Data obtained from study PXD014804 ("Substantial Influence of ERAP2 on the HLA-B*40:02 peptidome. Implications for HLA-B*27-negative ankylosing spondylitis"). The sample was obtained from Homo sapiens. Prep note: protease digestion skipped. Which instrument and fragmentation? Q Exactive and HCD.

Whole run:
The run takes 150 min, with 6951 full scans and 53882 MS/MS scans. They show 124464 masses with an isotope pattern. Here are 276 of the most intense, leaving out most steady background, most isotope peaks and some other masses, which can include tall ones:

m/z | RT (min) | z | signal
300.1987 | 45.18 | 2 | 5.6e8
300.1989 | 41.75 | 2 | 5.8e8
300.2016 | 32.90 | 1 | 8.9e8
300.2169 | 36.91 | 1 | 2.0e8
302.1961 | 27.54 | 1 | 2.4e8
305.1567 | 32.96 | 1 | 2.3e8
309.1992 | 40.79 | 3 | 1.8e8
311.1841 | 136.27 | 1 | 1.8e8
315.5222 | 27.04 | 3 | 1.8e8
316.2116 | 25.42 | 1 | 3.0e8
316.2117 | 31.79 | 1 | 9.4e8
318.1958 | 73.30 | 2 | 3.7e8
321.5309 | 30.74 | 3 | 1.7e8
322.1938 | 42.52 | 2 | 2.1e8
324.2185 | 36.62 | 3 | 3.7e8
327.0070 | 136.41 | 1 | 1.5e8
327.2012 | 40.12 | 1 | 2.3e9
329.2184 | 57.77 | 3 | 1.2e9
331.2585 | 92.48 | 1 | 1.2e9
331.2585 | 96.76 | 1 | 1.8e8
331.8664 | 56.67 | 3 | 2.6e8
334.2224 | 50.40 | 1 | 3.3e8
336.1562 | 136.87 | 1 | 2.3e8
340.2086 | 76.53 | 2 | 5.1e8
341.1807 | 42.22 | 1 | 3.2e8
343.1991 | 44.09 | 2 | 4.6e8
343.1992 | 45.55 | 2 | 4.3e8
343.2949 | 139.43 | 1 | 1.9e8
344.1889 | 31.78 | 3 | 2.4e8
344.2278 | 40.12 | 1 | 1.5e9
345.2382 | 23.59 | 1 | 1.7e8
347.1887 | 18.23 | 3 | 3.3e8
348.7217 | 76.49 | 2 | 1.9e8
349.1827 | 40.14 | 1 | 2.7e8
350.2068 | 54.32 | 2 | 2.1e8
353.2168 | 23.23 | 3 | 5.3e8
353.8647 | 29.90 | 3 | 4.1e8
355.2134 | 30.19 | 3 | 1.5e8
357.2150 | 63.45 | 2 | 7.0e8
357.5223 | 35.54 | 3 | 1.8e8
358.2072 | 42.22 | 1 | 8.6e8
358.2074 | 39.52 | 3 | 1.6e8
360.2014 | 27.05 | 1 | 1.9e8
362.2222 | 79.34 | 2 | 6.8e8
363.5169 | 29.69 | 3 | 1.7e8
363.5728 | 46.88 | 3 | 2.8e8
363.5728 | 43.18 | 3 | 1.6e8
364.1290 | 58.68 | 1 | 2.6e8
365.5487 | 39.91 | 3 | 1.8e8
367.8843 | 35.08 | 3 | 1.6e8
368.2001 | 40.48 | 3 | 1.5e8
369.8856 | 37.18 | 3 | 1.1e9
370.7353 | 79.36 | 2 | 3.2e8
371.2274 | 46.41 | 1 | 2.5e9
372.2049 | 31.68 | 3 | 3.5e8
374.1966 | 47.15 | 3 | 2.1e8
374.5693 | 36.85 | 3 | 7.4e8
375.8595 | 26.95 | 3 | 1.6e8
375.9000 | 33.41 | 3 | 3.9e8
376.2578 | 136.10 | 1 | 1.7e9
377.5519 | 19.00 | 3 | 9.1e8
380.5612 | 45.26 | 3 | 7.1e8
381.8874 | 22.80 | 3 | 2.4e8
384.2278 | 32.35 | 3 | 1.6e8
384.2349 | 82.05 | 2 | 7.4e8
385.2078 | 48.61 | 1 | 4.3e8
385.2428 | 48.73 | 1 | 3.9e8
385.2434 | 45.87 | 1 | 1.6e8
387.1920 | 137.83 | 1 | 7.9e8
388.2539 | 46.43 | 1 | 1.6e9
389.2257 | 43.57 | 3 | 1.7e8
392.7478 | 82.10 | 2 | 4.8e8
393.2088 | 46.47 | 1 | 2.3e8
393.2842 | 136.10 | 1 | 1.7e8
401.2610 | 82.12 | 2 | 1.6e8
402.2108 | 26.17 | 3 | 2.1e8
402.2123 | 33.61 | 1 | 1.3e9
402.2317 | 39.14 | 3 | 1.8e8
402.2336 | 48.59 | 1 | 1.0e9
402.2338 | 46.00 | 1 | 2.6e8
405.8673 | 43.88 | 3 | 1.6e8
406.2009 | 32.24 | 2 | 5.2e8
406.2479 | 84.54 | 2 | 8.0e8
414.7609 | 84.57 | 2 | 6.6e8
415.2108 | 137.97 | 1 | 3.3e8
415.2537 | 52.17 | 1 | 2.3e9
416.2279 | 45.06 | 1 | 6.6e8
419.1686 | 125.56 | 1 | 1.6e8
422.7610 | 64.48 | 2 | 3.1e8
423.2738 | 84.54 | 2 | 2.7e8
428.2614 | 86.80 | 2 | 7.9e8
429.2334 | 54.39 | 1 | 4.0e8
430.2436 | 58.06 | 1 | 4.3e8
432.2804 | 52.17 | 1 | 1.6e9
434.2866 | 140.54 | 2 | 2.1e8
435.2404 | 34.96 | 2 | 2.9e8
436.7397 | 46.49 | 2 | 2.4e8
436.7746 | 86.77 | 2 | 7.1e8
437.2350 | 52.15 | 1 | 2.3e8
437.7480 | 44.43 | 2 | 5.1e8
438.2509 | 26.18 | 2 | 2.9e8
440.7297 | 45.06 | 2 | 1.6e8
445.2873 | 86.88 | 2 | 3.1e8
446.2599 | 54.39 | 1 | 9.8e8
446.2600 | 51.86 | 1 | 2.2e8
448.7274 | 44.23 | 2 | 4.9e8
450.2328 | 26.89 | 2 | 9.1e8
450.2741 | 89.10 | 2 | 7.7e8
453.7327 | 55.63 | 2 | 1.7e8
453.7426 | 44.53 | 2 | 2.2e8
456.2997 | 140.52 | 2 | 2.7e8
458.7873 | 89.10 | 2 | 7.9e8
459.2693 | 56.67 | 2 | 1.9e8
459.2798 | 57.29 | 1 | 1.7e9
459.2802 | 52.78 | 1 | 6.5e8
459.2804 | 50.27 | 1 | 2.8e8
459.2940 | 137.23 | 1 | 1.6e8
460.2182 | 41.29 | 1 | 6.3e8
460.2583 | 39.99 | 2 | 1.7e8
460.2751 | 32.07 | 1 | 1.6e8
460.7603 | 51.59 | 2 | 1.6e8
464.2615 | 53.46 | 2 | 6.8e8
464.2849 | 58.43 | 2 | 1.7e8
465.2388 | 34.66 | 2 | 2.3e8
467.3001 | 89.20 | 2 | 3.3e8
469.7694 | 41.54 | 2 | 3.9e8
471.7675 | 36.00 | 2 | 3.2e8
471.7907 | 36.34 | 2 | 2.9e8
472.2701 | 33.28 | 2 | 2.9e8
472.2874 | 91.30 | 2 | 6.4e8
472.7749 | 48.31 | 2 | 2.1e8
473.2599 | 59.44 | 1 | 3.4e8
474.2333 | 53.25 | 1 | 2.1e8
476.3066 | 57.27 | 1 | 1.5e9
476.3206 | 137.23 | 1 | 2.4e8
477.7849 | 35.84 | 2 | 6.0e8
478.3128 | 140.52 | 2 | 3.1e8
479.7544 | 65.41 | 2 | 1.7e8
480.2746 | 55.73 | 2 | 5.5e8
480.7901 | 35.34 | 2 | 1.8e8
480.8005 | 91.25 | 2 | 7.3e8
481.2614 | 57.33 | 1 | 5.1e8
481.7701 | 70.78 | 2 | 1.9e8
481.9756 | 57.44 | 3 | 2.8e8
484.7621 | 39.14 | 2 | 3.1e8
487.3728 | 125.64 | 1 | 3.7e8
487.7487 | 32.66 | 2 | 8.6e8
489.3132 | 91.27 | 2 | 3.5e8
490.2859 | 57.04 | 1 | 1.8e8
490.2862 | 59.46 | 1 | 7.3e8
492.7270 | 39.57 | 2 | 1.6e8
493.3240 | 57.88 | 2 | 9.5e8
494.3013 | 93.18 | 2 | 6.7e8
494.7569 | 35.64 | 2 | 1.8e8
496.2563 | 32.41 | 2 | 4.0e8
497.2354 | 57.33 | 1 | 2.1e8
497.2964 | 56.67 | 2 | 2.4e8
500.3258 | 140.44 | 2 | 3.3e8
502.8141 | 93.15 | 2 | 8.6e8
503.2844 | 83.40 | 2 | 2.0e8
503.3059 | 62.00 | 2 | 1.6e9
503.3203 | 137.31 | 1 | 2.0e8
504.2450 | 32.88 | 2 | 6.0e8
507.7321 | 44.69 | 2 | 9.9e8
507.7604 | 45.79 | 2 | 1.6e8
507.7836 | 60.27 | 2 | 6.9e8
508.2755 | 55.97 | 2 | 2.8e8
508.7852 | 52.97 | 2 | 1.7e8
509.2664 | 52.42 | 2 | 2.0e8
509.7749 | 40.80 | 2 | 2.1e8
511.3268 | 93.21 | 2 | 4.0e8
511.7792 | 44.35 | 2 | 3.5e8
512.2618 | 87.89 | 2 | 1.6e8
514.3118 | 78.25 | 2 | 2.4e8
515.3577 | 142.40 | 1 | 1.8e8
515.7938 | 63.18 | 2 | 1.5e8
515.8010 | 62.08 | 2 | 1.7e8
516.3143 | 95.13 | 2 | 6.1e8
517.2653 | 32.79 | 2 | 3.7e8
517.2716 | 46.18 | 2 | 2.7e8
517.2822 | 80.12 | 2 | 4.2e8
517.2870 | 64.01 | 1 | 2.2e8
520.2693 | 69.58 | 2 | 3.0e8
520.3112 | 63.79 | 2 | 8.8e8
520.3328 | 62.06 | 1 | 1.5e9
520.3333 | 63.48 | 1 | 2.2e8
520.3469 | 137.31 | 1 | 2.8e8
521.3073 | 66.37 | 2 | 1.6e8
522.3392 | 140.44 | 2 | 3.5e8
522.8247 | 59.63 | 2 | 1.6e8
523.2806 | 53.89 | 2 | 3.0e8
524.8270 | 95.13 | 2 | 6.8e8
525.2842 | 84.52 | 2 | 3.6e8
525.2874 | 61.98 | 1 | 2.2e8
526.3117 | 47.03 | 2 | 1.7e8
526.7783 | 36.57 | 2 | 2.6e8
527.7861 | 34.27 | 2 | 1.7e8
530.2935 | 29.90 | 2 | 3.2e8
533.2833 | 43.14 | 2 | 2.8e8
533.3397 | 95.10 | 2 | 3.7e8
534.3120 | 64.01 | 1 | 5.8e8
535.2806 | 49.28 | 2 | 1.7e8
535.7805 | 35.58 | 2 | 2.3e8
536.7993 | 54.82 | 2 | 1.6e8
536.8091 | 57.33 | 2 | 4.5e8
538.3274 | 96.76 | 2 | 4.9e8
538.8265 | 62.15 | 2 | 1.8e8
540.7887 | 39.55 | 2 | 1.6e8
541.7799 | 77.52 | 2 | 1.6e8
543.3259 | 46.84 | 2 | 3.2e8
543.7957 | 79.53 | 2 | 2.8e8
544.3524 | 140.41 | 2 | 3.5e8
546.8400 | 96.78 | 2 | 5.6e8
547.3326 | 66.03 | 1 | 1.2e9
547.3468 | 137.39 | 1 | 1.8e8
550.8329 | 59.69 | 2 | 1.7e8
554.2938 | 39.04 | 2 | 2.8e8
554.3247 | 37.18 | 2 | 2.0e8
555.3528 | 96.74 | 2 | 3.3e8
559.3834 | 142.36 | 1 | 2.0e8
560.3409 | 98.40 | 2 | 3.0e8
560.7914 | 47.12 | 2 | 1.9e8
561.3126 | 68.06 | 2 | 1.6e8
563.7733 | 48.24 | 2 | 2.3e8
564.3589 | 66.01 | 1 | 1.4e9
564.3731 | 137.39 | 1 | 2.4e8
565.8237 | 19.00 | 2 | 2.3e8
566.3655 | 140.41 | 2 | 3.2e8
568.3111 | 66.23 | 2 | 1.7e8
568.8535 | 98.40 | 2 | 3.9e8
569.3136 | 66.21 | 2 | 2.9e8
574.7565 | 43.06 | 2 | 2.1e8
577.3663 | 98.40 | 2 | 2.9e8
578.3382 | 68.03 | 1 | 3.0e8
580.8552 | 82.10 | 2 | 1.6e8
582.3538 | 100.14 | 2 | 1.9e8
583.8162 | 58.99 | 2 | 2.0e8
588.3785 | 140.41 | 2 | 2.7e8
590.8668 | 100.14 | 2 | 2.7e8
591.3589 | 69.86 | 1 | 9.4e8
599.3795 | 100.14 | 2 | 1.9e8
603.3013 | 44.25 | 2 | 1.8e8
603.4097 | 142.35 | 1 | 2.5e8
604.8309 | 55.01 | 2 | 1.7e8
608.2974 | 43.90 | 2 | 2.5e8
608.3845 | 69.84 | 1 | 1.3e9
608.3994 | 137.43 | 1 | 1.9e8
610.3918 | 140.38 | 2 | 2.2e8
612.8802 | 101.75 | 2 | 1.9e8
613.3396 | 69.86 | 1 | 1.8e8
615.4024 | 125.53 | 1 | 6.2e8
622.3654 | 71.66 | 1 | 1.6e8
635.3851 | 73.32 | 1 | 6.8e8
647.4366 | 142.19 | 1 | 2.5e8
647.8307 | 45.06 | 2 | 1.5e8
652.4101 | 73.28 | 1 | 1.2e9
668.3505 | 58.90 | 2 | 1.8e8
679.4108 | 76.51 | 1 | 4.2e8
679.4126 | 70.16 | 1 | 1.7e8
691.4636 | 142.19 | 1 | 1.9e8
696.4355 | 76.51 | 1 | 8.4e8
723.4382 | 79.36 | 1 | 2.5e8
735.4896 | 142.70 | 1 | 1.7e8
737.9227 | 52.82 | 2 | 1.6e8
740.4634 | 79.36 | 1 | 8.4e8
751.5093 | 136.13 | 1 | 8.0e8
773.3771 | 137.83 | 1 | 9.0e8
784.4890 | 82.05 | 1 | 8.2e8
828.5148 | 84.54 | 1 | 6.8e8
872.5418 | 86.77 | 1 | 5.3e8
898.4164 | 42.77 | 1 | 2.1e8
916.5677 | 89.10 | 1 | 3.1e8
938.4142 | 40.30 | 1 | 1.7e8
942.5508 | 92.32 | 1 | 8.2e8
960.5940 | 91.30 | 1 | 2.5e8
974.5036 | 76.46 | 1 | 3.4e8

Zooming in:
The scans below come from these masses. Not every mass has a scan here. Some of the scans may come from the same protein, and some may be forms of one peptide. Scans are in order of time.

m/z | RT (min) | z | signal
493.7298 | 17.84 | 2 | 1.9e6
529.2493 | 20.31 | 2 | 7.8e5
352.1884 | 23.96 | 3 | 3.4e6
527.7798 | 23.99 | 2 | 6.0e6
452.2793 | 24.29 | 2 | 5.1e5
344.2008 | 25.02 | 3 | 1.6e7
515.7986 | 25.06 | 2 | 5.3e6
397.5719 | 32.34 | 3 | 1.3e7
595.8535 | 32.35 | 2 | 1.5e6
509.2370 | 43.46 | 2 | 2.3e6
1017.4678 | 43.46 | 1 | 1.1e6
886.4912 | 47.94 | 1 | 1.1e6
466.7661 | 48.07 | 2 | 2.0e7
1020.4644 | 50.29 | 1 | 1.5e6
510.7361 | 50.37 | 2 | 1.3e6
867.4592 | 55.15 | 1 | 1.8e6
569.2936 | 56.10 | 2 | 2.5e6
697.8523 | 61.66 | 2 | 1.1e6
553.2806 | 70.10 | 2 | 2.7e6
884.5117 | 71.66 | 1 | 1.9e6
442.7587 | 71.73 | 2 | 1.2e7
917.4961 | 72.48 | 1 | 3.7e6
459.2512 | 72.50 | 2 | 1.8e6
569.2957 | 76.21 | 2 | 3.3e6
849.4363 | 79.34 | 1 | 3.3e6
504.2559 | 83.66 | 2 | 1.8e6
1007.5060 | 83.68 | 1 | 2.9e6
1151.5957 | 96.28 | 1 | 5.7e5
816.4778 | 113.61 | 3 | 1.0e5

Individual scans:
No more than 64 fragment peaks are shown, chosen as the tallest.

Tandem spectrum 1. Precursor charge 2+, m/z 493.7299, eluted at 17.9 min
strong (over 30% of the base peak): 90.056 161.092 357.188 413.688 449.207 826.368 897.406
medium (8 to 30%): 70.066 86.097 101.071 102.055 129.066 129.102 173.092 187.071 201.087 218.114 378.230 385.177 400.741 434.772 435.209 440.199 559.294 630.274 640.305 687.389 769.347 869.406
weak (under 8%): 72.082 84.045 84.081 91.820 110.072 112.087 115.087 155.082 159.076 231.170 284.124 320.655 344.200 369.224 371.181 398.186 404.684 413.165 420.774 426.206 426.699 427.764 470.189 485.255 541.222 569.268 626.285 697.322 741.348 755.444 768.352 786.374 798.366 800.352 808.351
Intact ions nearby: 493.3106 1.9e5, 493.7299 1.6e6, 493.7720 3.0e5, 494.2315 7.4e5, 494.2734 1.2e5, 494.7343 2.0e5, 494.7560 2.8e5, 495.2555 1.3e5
Interpretation: AERPGEEGAA
Estimated confidence: 0.99
Protein: Protein FAM83D (FAM83D, Q9H4H8)
Peak identities: 826.368 b8; 413.688 b8++; 449.207 b9++; 90.056 y1; 357.188 b3; 161.092 y2; 897.406 b9; 769.347 b7; 129.066 internal-GA; 640.305 b6; 102.055 immonium E; 70.066 immonium P; 630.274 y7; 201.087 b2; 173.092 a2; 869.406 a9; 187.071 internal-GE; 101.071 internal-GA-CO; 385.177 b7++; 218.114 y3; 440.199 b9-H2O++; 786.374 y8; 404.684 b8-H2O++; 155.082 internal-PG; 84.045 immonium E-H2O; 284.124 internal-PGE; 413.165 internal-PGEE; 808.351 b8-H2O; 741.348 a7; 541.222 internal-PGEEGA; 112.087 immonium R-NH3; 470.189 internal-PGEEG; 159.076 internal-GE-CO; 320.655 b6++

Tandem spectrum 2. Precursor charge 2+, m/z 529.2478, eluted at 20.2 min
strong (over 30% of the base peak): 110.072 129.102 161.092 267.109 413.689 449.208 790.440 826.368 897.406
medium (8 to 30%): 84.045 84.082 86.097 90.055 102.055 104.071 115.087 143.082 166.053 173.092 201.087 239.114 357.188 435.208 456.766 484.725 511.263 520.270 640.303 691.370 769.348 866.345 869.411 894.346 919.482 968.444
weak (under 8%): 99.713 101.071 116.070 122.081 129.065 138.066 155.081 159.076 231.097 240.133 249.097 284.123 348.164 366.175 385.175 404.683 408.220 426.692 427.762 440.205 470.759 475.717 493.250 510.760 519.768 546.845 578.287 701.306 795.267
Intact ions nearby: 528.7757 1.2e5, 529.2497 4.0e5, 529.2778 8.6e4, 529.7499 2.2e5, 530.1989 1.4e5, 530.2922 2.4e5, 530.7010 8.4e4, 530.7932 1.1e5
Relative to scan 1, the neutral mass is about 71.04 Da heavier. Recurring here: scan 1's b7, b7++, b8, b8++, b9, b9++, y1 and y2. Shifted by that mass: that scan's y7 to 701.306 (y8 here).
Interpretation: AERPGEEGAAA
Estimated confidence: 0.99
Protein: Protein FAM83D (FAM83D, Q9H4H8)
Peak identities: 897.406 b9; 161.092 y2; 449.208 b9++; 826.368 b8; 413.689 b8++; 869.411 a9; 484.725 b10++; 90.055 y1; 357.188 b3; 102.055 immonium E; 173.092 a2; 769.348 b7; 640.303 b6; 968.444 b10; 511.263 b5; 201.087 b2; 143.082 y2-H2O; 84.045 immonium E-H2O; 440.205 b9-H2O++; 493.250 b5-H2O; 701.306 y8; 101.071 internal-GA-CO; 155.081 internal-PG; 284.123 internal-PGE; 129.065 internal-GA; 385.175 b7++; 404.683 b8-H2O++; 475.717 b10-H2O++

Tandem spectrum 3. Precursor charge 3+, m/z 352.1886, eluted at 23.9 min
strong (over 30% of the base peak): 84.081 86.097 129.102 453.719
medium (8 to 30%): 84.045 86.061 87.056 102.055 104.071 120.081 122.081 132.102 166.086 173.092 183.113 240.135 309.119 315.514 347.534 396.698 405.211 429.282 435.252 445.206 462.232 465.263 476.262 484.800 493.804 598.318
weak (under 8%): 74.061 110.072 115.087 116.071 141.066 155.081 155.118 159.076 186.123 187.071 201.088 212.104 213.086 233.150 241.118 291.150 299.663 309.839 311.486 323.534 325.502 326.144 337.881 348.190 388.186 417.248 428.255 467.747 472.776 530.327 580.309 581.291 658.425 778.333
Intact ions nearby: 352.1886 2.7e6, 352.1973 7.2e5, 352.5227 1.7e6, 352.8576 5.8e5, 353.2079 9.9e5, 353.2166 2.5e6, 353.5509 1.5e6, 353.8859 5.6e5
Interpretation: KEKPDPNNL
Estimated confidence: 0.99
Protein: Branched-chain-amino-acid aminotransferase, cytosolic (BCAT1, P54687)
Peak identities: 86.097 immonium L/I; 84.081 immonium K-NH3; 453.719 b8-NH3++; 132.102 y1; 396.698 b7-NH3++; 462.232 b8++; 87.056 immonium N; 102.055 immonium E; 405.211 b7++; 598.318 b5; 240.135 b2-H2O; 84.045 immonium E-H2O; 326.144 internal-PNN; 581.291 b5-NH3; 348.190 b6++; 299.663 b5++; 241.118 b2-NH3; 291.150 b5-NH3++; 580.309 b5-H2O

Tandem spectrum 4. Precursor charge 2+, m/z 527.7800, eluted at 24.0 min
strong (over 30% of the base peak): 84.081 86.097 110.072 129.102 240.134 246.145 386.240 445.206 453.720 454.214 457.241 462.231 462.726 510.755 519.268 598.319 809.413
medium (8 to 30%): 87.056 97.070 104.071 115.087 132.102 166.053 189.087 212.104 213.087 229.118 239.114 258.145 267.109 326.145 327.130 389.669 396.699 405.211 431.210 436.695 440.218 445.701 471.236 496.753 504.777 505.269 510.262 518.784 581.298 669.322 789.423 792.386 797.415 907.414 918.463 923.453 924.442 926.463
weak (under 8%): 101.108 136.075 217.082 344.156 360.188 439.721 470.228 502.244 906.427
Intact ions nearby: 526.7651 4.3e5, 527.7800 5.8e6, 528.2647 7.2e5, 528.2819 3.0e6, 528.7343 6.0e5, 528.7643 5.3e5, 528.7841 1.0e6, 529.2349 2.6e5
The same neutral mass as scan 3, at another charge and at about the same time. The peaks in common include that scan's b5, b7++, b8++ and y1.
Interpretation: KEKPDPNNL
Estimated confidence: 0.99
Protein: Branched-chain-amino-acid aminotransferase, cytosolic (BCAT1, P54687)
Peak identities: 519.268 prec-NH3++; 598.319 b5; 84.081 immonium K-NH3; 457.241 y4; 86.097 immonium L/I; 453.720 b8-NH3++; 809.413 b7; 462.231 b8++; 240.134 b2-H2O; 386.240 b3; 246.145 y2; 669.322 y6; 926.463 y8; 212.104 internal-PN; 396.699 b7-NH3++; 229.118 y2-NH3; 213.087 internal-PD; 581.298 b5-NH3; 797.415 y7; 132.102 y1; 923.453 b8; 440.218 y4-NH3; 405.211 b7++; 792.386 b7-NH3; 87.056 immonium N; 258.145 b2; 326.145 internal-PNN; 327.130 internal-DPN; 906.427 b8-NH3; 101.108 a1; 470.228 internal-EKPD; 360.188 y3

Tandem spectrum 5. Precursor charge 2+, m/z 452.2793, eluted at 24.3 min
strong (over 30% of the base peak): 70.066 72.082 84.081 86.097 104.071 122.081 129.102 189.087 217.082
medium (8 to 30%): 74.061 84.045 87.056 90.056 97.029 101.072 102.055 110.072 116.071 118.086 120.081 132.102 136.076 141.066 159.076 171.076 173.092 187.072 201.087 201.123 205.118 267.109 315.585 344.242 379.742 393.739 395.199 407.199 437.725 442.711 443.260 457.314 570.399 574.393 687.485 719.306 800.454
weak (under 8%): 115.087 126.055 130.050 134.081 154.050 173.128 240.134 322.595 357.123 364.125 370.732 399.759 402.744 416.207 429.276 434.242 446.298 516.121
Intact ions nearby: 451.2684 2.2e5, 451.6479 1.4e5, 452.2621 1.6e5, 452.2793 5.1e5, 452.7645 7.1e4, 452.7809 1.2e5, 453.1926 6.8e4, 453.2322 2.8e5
Interpretation: SEIKKTVV
Estimated confidence: 0.99
Protein: Zinc finger CCCH domain-containing protein 11A (ZC3H11A, O75152) (or a close relative)
Peak identities: 86.097 immonium L/I; 72.082 immonium V; 84.081 immonium K-NH3; 217.082 b2; 189.087 a2; 118.086 y1; 102.055 immonium E; 84.045 immonium E-H2O; 74.061 immonium T; 344.242 y6++; 574.393 y5; 393.739 b7++; 457.314 internal-KKTV; 446.298 y4; 399.759 y7-H2O++; 429.276 y4-NH3

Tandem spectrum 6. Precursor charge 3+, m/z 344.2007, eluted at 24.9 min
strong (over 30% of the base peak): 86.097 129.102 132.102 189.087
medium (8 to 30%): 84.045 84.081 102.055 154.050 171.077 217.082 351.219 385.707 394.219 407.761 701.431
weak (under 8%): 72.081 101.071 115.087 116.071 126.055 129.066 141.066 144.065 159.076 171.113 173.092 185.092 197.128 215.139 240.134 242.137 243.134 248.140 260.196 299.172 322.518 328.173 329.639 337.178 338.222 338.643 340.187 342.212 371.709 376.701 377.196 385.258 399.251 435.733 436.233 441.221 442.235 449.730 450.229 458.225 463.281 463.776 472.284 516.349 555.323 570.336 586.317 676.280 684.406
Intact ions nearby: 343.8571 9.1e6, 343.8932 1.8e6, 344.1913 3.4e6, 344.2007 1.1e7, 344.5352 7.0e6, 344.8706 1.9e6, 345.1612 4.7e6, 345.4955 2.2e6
Interpretation: SEIGQKQKL
Estimated confidence: 0.99
Protein: Beta-parvin (PARVB, Q9HBI1)
Peak identities: 86.097 immonium L/I; 189.087 a2; 132.102 y1; 84.045 immonium E-H2O; 84.081 immonium K-NH3; 407.761 y7++; 351.219 y6++; 217.082 b2; 701.431 y6; 102.055 immonium E; 215.139 internal-EI-CO; 243.134 internal-EI; 463.281 y8-H2O++; 101.071 immonium Q; 516.349 y4; 472.284 y8++; 171.113 internal-IG; 399.251 y7-NH3++; 260.196 y2; 377.196 b7-H2O++; 299.172 internal-IGQ; 385.258 internal-KQK; 684.406 y6-NH3

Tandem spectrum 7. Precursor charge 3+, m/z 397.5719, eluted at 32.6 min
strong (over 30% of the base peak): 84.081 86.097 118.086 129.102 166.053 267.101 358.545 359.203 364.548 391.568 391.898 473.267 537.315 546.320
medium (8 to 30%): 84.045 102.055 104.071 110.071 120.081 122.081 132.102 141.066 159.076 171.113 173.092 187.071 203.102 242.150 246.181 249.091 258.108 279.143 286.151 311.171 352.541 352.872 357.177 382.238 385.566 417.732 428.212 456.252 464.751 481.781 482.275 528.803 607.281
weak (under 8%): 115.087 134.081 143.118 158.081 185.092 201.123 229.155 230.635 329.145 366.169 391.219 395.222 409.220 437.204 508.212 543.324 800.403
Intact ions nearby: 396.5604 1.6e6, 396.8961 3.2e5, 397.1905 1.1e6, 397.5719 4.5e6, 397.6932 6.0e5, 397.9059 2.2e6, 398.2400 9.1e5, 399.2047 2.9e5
Interpretation: RERDFLKKV
Estimated confidence: 0.99
Protein: Integrator complex subunit 11 (INTS11, Q5TA45)
Peak identities: 473.267 b7++; 86.097 immonium L/I; 537.315 b8++; 84.081 immonium K-NH3; 391.898 prec-NH3+++; 118.086 y1; 391.568 prec-H2O+++; 279.143 b4++; 246.181 y2; 84.045 immonium E-H2O; 102.055 immonium E; 120.081 immonium F; 464.751 b7-NH3++; 286.151 b2; 528.803 b8-NH3++; 229.155 y2-NH3; 409.220 b6++; 800.403 b6-NH3

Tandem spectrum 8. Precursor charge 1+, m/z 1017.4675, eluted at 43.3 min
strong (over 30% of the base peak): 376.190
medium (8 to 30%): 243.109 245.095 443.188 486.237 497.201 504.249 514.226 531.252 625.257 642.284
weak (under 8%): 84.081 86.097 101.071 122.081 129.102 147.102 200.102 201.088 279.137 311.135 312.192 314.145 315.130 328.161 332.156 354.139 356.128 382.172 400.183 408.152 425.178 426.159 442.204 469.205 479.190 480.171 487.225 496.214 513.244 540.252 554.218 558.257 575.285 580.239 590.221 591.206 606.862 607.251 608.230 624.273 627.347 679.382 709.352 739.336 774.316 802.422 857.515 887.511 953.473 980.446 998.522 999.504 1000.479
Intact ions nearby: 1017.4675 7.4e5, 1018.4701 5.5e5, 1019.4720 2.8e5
Interpretation: AENQAQPM(+15.99)L
Estimated confidence: 0.99
Protein: Protein scribble homolog (SCRIB, Q14160)
Peak identities: 376.190 y3; 642.284 b6; 514.226 b5; 625.257 b6-NH3; 443.188 b4; 243.109 internal-NQ; 486.237 y4-H2O; 245.095 internal-PM(+15.99); 504.249 y4; 497.201 b5-NH3; 279.137 y2; 425.178 b4-H2O; 442.204 internal-NQAQ; 624.273 b6-H2O; 487.225 y4-NH3; 426.159 b4-NH3; 328.161 internal-QAQ; 314.145 internal-NQA; 201.088 b2; 496.214 b5-H2O; 312.192 y3-CH4SO; 315.130 b3; 739.336 b7; 953.473 prec-CH4SO; 86.097 immonium L/I; 200.102 internal-QA; 558.257 y5-NH3; 101.071 immonium Q; 575.285 y5

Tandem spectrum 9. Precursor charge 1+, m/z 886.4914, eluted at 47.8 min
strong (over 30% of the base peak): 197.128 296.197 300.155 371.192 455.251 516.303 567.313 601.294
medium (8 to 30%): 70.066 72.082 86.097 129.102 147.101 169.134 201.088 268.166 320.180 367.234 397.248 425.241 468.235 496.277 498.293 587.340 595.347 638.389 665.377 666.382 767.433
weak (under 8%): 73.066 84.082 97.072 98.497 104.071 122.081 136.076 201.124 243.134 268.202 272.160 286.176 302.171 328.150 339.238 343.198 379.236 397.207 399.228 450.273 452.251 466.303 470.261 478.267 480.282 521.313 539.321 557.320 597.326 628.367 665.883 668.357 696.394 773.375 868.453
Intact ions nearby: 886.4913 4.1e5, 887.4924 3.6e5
Interpretation: AEVAPVVTT
Estimated confidence: 0.99
Protein: Pyrroline-5-carboxylate reductase 3 (PYCR3, Q53H96)
Peak identities: 516.303 y5; 296.197 internal-PVV; 300.155 b3; 567.313 b6; 371.192 b4; 666.382 b7; 367.234 internal-VAPV; 587.340 y6; 201.088 b2; 268.166 internal-VAP; 70.066 immonium P; 498.293 y5-H2O; 638.389 a7; 767.433 b8; 320.180 y3; 72.082 immonium V; 539.321 a6; 343.198 a4; 272.160 a3; 302.171 y3-H2O; 397.207 internal-EVAP

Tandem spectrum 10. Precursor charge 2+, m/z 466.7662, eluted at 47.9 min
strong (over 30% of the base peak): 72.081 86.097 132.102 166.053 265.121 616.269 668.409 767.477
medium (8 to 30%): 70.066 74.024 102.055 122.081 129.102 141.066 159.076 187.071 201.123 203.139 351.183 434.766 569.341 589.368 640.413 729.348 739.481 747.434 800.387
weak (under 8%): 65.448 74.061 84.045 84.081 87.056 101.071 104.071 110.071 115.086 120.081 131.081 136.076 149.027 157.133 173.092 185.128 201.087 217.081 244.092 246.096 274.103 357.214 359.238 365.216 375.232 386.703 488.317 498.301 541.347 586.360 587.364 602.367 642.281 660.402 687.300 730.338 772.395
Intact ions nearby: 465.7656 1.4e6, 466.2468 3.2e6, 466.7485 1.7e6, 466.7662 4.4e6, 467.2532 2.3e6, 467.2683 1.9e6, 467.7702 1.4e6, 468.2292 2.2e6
Interpretation: REVIAVVM(+15.99)
Estimated confidence: 0.99
Protein: Protein FAM83D (FAM83D, Q9H4H8)
Peak identities: 166.053 y1; 86.097 immonium L/I; 668.409 b6; 72.081 immonium V; 265.121 y2; 767.477 b7; 569.341 b5; 640.413 a6; 739.481 a7; 201.123 y2-CH4SO; 102.055 immonium E; 434.766 prec-CH4SO++; 84.045 immonium E-H2O; 375.232 b7-H2O++; 157.133 internal-IA-CO; 498.301 b4; 541.347 a5; 185.128 internal-IA
Likely also present: GESATLRSL [z=2] - 132.102 y1; 187.071 b2; 274.103 b3; 488.317 y4; 589.368 y5; 660.402 y6; 747.434 y7

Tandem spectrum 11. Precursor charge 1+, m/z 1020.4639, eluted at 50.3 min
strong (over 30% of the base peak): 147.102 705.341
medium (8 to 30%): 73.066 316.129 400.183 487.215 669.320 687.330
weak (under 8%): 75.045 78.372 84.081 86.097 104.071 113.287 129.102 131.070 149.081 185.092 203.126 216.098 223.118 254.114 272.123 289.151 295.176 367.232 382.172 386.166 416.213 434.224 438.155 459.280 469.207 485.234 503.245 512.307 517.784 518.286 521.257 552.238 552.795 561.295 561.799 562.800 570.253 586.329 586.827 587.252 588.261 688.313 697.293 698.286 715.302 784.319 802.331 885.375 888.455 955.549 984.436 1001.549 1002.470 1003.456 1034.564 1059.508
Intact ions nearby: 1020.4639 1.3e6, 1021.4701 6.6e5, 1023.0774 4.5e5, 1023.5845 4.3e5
Interpretation: WEPSSQSTV
Estimated confidence: 0.99
Protein: HLA class I histocompatibility antigen, B alpha chain (HLA-B, P01889)
Peak identities: 705.341 y7; 400.183 internal-PSSQ; 687.330 y7-H2O; 487.215 internal-PSSQS; 316.129 b2; 715.302 b6; 588.261 internal-PSSQST; 688.313 y7-NH3; 216.098 internal-SQ; 521.257 y5; 697.293 b6-H2O; 802.331 b7; 434.224 y4; 185.092 internal-PS; 254.114 internal-PSS-H2O; 272.123 internal-PSS; 784.319 b7-H2O; 698.286 b6-NH3; 416.213 y4-H2O; 885.375 b8-H2O; 503.245 y5-H2O; 587.252 b5

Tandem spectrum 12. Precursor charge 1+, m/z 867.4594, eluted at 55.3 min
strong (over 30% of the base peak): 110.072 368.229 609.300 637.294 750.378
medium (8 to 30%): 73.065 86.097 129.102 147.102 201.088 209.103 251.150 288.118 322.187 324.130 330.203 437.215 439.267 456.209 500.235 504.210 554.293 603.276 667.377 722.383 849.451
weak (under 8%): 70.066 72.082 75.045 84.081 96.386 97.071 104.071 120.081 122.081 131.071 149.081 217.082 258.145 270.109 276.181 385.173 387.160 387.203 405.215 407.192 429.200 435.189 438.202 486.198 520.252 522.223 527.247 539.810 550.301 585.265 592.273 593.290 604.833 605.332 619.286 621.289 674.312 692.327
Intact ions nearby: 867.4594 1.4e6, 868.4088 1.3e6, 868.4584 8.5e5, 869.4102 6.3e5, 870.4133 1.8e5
Interpretation: AEIDAHLV
Estimated confidence: 0.99
Protein: Proteasome subunit alpha type-6 (PSMA6, P60900)
Peak identities: 637.294 b6; 750.378 b7; 368.229 y3; 609.300 a6; 110.072 immonium H; 722.383 a7; 251.150 internal-HL; 439.267 y4; 209.103 internal-AH; 86.097 immonium L/I; 322.187 internal-AHL; 500.235 b5; 554.293 y5; 667.377 y6; 437.215 internal-IDAH; 201.088 b2; 324.130 internal-DAH; 849.451 prec-H2O; 72.082 immonium V; 429.200 b4; 619.286 b6-H2O
Likely also present: SEAFSVASA [z=1] - 217.082 b2; 288.118 b3; 435.189 b4; 522.223 b5; 621.289 b6; 692.327 b7

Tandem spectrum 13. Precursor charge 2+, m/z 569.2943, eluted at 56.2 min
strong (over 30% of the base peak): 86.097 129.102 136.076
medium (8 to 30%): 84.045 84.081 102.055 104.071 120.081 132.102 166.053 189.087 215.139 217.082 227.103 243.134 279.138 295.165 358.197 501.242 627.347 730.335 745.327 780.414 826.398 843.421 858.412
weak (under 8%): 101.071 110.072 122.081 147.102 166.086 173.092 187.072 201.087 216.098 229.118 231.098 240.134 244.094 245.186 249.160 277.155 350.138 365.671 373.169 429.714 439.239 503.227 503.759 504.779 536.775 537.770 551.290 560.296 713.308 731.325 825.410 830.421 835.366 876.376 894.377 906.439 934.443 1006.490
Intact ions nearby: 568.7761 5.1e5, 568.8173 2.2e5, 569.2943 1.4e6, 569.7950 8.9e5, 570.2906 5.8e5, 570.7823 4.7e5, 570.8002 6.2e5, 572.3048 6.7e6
Interpretation: SEKQEQLYL
Estimated confidence: 0.98
Protein: SWI/SNF-related matrix-associated actin-dependent regulator of chromatin subfamily A containing DEAD/H box 1 (SMARCAD1, Q9H4L7)
Peak identities: 86.097 immonium L/I; 136.076 immonium Y; 132.102 y1; 295.165 y2; 843.421 b7; 84.081 immonium K-NH3; 730.335 b6; 102.055 immonium E; 217.082 b2; 189.087 a2; 84.045 immonium E-H2O; 826.398 b7-NH3; 101.071 immonium Q; 365.671 b6++; 713.308 b6-NH3; 1006.490 b8; 277.155 y2-H2O; 825.410 b7-H2O

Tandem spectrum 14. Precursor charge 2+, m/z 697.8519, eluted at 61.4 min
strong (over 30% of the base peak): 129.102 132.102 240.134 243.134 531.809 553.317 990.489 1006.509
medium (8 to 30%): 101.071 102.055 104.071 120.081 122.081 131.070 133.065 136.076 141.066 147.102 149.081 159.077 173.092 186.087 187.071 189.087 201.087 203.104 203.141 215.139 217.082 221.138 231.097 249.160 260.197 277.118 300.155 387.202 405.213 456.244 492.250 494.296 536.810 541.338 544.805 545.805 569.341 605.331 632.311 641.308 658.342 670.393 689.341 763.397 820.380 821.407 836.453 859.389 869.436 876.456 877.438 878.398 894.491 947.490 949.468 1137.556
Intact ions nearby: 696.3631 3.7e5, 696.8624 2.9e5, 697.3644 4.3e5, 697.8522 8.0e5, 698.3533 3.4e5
Interpretation: KEFPNFDKQEL
Estimated confidence: 0.99
Protein: SWI/SNF-related matrix-associated actin-dependent regulator of chromatin subfamily A containing DEAD/H box 1 (SMARCAD1, Q9H4L7)
Peak identities: 132.102 y1; 243.134 y2-H2O; 990.489 y8; 240.134 b2-H2O; 1006.509 b8; 120.081 immonium F; 405.213 b3; 689.341 prec-NH3++; 101.071 immonium Q; 102.055 immonium E; 878.398 b7; 1137.556 y9; 387.202 b3-H2O

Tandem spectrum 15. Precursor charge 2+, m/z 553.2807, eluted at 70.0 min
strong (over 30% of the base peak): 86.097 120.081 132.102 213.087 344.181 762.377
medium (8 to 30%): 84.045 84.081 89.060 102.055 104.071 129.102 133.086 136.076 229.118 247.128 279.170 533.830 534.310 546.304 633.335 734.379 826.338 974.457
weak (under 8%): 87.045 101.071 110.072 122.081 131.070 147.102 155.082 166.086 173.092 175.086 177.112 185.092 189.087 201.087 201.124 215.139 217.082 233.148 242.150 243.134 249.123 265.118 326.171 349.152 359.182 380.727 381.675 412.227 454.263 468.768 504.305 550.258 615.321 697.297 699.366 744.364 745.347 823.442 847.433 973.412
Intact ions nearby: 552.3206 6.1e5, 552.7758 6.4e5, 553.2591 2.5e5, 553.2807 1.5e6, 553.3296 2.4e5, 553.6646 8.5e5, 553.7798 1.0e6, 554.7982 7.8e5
Interpretation: REFLSEPDL
Estimated confidence: 0.99
Protein: Pre-mRNA-splicing factor ATP-dependent RNA helicase DHX16 (DHX16, O60231)
Peak identities: 86.097 immonium L/I; 762.377 b6; 120.081 immonium F; 344.181 y3; 132.102 y1; 213.087 internal-PD; 974.457 b8; 734.379 a6; 102.055 immonium E; 247.128 y2; 633.335 b5; 546.304 b4; 84.045 immonium E-H2O; 229.118 y2-H2O; 201.124 internal-LS; 217.082 internal-SE; 185.092 internal-PD-CO; 615.321 b5-H2O; 326.171 y3-H2O; 744.364 b6-H2O; 745.347 b6-NH3; 189.087 internal-SE-CO

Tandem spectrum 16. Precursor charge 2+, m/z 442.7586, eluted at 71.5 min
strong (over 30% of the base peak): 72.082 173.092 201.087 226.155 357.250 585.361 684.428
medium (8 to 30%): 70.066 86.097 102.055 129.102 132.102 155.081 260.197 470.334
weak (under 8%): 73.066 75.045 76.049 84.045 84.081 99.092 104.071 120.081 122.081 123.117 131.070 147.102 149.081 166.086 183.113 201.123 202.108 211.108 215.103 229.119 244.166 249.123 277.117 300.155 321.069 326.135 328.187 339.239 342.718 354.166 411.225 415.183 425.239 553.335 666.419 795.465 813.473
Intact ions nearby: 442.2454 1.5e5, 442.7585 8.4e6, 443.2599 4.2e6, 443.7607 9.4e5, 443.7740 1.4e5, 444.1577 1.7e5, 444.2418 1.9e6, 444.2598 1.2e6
Interpretation: AEVDLPKL
Estimated confidence: 0.99
Protein: PIH1 domain-containing protein 1 (PIH1D1, Q9NWS0)
Peak identities: 201.087 b2; 173.092 a2; 357.250 y3; 684.428 y6; 226.155 internal-PK; 585.361 y5; 72.082 immonium V; 86.097 immonium L/I; 470.334 y4; 102.055 immonium E; 260.197 y2; 132.102 y1; 70.066 immonium P; 813.473 y7; 215.103 internal-VD; 795.465 y7-H2O; 300.155 b3; 339.239 y3-H2O; 201.123 internal-EV-CO; 415.183 b4; 342.718 y6++; 425.239 internal-VDLP; 666.419 y6-H2O; 84.045 immonium E-H2O; 84.081 immonium K-NH3; 229.119 internal-EV; 328.187 internal-VDL; 211.108 internal-EV-H2O

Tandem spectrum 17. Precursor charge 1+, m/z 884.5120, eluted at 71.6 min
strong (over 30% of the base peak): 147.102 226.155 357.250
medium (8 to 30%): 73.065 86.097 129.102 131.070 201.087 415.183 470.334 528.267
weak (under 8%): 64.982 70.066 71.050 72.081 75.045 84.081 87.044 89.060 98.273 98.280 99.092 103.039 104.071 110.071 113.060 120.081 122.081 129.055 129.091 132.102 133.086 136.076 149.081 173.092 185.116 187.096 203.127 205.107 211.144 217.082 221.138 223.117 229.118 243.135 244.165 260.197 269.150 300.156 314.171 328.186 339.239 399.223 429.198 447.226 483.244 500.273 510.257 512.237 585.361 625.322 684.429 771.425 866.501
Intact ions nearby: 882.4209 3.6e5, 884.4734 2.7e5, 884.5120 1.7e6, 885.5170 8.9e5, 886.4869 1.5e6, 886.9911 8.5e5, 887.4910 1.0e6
The same neutral mass as scan 16, in a different charge state and at about the same time. Recurring here: scan 16's b3, b4, y1, y2, y3, y4, y5 and y6.
Interpretation: AEVDLPKL
Estimated confidence: 0.99
Protein: PIH1 domain-containing protein 1 (PIH1D1, Q9NWS0)
Peak identities: 357.250 y3; 226.155 internal-PK; 415.183 b4; 470.334 y4; 201.087 b2; 86.097 immonium L/I; 528.267 b5; 500.273 a5; 684.429 y6; 260.197 y2; 585.361 y5; 72.081 immonium V; 70.066 immonium P; 300.156 b3; 339.239 y3-H2O; 866.501 prec-H2O; 84.081 immonium K-NH3; 328.186 internal-VDL; 132.102 y1; 625.322 b6; 173.092 a2; 211.144 internal-LP; 510.257 b5-H2O; 229.118 internal-EV

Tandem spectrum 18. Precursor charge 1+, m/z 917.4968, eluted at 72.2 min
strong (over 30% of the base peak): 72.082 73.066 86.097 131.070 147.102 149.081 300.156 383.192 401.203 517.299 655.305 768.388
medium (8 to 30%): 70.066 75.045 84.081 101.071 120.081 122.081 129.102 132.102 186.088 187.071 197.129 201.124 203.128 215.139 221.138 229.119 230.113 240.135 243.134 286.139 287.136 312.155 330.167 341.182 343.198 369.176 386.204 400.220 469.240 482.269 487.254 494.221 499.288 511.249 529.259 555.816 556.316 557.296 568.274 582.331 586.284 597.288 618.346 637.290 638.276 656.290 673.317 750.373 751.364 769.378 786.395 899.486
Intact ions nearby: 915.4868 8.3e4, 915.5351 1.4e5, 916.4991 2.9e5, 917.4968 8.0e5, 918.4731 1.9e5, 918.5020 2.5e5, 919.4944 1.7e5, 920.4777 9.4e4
Interpretation: GELTQGSLL
Estimated confidence: 0.99
Protein: Antigen peptide transporter 2 (TAP2, Q03519)
Peak identities: 86.097 immonium L/I; 768.388 b8-H2O; 655.305 b7-H2O; 300.156 b3; 517.299 y5; 401.203 b4; 383.192 b4-H2O; 187.071 b2; 673.317 b7; 618.346 y6; 243.134 internal-EL; 511.249 b5-H2O; 230.113 internal-TQ; 786.395 b8; 769.378 b8-NH3; 656.290 b7-NH3; 499.288 y5-H2O; 215.139 internal-LT; 529.259 b5; 586.284 b6; 568.274 b6-H2O; 343.198 internal-LTQ; 287.136 internal-TQG; 201.124 internal-SL; 197.129 internal-LT-H2O; 386.204 internal-QGSL; 899.486 prec-H2O; 101.071 immonium Q; 400.220 internal-LTQG; 132.102 y1; 186.088 internal-QG

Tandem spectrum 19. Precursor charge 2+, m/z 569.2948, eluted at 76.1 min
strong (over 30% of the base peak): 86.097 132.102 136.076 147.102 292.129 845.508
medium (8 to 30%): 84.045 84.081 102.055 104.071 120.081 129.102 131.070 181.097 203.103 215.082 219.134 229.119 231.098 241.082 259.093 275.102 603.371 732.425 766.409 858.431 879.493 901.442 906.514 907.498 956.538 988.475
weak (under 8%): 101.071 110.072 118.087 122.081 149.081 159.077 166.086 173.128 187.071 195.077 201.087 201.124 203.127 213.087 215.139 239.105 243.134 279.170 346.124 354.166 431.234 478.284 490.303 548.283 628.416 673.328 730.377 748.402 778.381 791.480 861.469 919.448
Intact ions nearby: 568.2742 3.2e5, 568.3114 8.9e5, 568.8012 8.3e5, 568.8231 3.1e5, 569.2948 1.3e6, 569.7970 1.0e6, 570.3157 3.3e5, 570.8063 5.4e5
Interpretation: EELYRLDSL
Estimated confidence: 0.85
Protein: Coronin-1B (CORO1B, Q9BR76)
Peak identities: 86.097 immonium L/I; 136.076 immonium Y; 132.102 y1; 231.098 a2; 766.409 y6; 219.134 y2; 879.493 y7; 901.442 b7-H2O; 102.055 a1; 241.082 b2-H2O; 229.119 internal-LD; 988.475 b8-H2O; 84.045 immonium E-H2O; 259.093 b2; 673.328 b5-H2O; 243.134 internal-EL; 748.402 y6-H2O; 919.448 b7; 548.283 internal-YRLD; 201.124 y2-H2O; 354.166 b3-H2O; 215.139 internal-EL-CO

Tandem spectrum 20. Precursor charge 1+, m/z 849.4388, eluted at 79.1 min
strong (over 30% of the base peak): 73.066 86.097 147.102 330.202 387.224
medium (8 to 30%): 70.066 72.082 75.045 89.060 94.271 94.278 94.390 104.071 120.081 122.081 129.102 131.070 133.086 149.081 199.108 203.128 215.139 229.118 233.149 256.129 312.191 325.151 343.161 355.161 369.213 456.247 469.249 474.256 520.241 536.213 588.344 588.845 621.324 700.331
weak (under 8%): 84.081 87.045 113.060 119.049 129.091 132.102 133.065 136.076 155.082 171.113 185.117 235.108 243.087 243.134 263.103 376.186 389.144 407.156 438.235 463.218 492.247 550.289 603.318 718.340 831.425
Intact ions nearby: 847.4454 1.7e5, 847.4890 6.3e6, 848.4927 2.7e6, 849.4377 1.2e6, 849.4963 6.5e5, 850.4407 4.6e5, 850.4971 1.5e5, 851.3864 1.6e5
Interpretation: IDFSGPTI
Estimated confidence: 0.99
Protein: Non-selective voltage-gated ion channel VDAC3 (VDAC3, Q9Y277)
Peak identities: 330.202 y3; 86.097 immonium L/I; 387.224 y4; 120.081 immonium F; 199.108 internal-PT; 474.256 y5; 70.066 immonium P; 369.213 y4-H2O; 256.129 internal-GPT; 215.139 y2-H2O; 312.191 y3-H2O; 456.247 y5-H2O; 621.324 y6; 233.149 y2; 700.331 b7-H2O; 343.161 internal-SGPT; 520.241 b5; 229.118 b2; 155.082 internal-GP; 376.186 b3; 831.425 prec-H2O; 603.318 y6-H2O; 718.340 b7; 132.102 y1; 171.113 internal-PT-CO; 463.218 b4; 235.108 internal-FS; 492.247 a5; 407.156 internal-DFSG; 263.103 internal-DF

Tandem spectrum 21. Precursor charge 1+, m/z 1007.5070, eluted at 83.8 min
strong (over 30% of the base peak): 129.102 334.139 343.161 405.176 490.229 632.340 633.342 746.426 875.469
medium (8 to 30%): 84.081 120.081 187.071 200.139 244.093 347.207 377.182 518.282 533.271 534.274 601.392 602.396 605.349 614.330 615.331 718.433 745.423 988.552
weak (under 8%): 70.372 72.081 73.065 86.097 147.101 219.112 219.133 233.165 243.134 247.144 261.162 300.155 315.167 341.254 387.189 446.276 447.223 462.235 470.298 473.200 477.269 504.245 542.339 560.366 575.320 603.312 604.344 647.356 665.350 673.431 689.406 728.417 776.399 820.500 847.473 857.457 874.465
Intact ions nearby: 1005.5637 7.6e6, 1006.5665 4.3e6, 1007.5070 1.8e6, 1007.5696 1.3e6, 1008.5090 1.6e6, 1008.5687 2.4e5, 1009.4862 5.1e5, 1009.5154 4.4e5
Interpretation: NEVFIGESL
Estimated confidence: 0.99
Protein: NAD kinase 2, mitochondrial (NADK2, Q4G0N4)
Peak identities: 343.161 b3; 490.229 b4; 244.093 b2; 120.081 immonium F; 518.282 y5; 86.097 immonium L/I; 665.350 y6; 603.312 b5; 387.189 y4-H2O; 72.081 immonium V; 315.167 a3; 473.200 b4-NH3; 219.133 y2; 575.320 a5; 462.235 a4

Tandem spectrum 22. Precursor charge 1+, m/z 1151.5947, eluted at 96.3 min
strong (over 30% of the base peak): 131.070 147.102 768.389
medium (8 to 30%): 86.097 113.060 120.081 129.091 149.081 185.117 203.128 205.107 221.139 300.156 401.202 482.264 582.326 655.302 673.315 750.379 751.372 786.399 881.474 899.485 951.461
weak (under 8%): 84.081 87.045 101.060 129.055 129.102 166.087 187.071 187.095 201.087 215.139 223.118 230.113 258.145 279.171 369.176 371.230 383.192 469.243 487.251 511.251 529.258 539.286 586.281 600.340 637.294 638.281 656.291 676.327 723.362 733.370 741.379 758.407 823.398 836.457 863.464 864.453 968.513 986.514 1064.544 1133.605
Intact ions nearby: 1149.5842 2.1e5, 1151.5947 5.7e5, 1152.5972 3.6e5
Relative to scan 18, the neutral mass is about 234.10 Da heavier. Shared peaks include that scan's b2, b3, b4, b5, b6, b7 and b8.
Interpretation: GELTQGSLLSF
Estimated confidence: 0.99
Protein: Antigen peptide transporter 2 (TAP2, Q03519)
Peak identities: 768.389 b8-H2O; 86.097 immonium L/I; 881.474 b9-H2O; 786.399 b8; 899.485 b9; 655.302 b7-H2O; 120.081 immonium F; 300.156 b3; 673.315 b7; 401.202 b4; 258.145 internal-GSL; 968.513 b10-H2O; 511.251 b5-H2O; 371.230 internal-GSLL; 758.407 a8; 529.258 b5; 986.514 b10; 166.087 y1; 187.071 b2; 586.281 b6; 656.291 b7-NH3

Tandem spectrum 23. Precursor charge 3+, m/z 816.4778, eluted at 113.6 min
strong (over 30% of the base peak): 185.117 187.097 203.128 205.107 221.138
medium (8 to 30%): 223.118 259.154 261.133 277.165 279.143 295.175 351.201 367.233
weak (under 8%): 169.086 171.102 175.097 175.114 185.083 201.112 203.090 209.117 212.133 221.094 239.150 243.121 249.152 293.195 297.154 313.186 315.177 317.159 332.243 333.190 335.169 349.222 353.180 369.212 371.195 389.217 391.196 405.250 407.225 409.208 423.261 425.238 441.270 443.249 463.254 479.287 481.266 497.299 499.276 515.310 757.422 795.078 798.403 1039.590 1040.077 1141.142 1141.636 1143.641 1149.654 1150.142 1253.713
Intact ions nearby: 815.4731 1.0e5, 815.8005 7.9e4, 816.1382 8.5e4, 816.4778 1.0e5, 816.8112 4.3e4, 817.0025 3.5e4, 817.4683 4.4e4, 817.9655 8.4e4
Interpretation: no reliable match

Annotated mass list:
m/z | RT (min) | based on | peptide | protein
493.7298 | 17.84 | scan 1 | AERPGEEGAA | FAM83D
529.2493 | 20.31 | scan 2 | AERPGEEGAAA | FAM83D
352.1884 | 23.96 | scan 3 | KEKPDPNNL | BCAT1
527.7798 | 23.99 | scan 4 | KEKPDPNNL | BCAT1
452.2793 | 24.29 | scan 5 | SEIKKTVV | ZC3H11A (or a close relative)
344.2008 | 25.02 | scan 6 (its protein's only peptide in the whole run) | SEIGQKQKL | PARVB (rests on one peptide)
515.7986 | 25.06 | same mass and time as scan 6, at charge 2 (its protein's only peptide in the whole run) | SEIGQKQKL | PARVB (rests on one peptide)
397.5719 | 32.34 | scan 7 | RERDFLKKV | INTS11
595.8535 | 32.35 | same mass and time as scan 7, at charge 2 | RERDFLKKV | INTS11
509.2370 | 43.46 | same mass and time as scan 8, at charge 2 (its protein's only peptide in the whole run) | AENQAQPM(+15.99)L | SCRIB (rests on one peptide)
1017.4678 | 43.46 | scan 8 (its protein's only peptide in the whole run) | AENQAQPM(+15.99)L | SCRIB (rests on one peptide)
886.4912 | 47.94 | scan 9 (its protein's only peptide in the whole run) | AEVAPVVTT | PYCR3 (rests on one peptide)
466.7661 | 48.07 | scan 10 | REVIAVVM(+15.99) | FAM83D
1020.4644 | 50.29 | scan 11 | WEPSSQSTV | HLA-B
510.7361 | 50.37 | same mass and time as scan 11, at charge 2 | WEPSSQSTV | HLA-B
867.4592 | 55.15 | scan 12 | AEIDAHLV | PSMA6
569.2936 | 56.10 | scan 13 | SEKQEQLYL | SMARCAD1
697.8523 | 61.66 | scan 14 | KEFPNFDKQEL | SMARCAD1
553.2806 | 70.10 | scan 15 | REFLSEPDL | DHX16
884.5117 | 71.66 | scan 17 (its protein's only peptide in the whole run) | AEVDLPKL | PIH1D1 (rests on one peptide)
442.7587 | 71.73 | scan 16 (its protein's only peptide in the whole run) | AEVDLPKL | PIH1D1 (rests on one peptide)
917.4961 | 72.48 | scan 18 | GELTQGSLL | TAP2
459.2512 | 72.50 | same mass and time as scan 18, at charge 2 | GELTQGSLL | TAP2
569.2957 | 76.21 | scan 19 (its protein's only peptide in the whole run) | EELYRLDSL | CORO1B (rests on one peptide)
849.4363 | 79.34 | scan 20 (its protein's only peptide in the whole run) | IDFSGPTI | VDAC3 (rests on one peptide)
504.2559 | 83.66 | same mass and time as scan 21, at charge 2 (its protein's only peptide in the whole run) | NEVFIGESL | NADK2 (rests on one peptide)
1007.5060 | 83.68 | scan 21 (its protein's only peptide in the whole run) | NEVFIGESL | NADK2 (rests on one peptide)
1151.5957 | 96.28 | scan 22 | GELTQGSLLSF | TAP2
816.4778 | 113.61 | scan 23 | unknown | -

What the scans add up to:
- Scans 1, 2 and 10: 3 peptides of Protein FAM83D (FAM83D, Q9H4H8). These scans cover residues 72-82 and 160-167 of its 585 residues.
- Scans 13 and 14: 2 peptides of SWI/SNF-related matrix-associated actin-dependent regulator of chromatin subfamily A containing DEAD/H box 1 (SMARCAD1, Q9H4L7). These scans cover residues 261-271 and 744-752 of its 1026 residues.
- Scans 18 and 22: 2 peptides of Antigen peptide transporter 2 (TAP2, Q03519). These scans cover residues 402-412 of its 686 residues.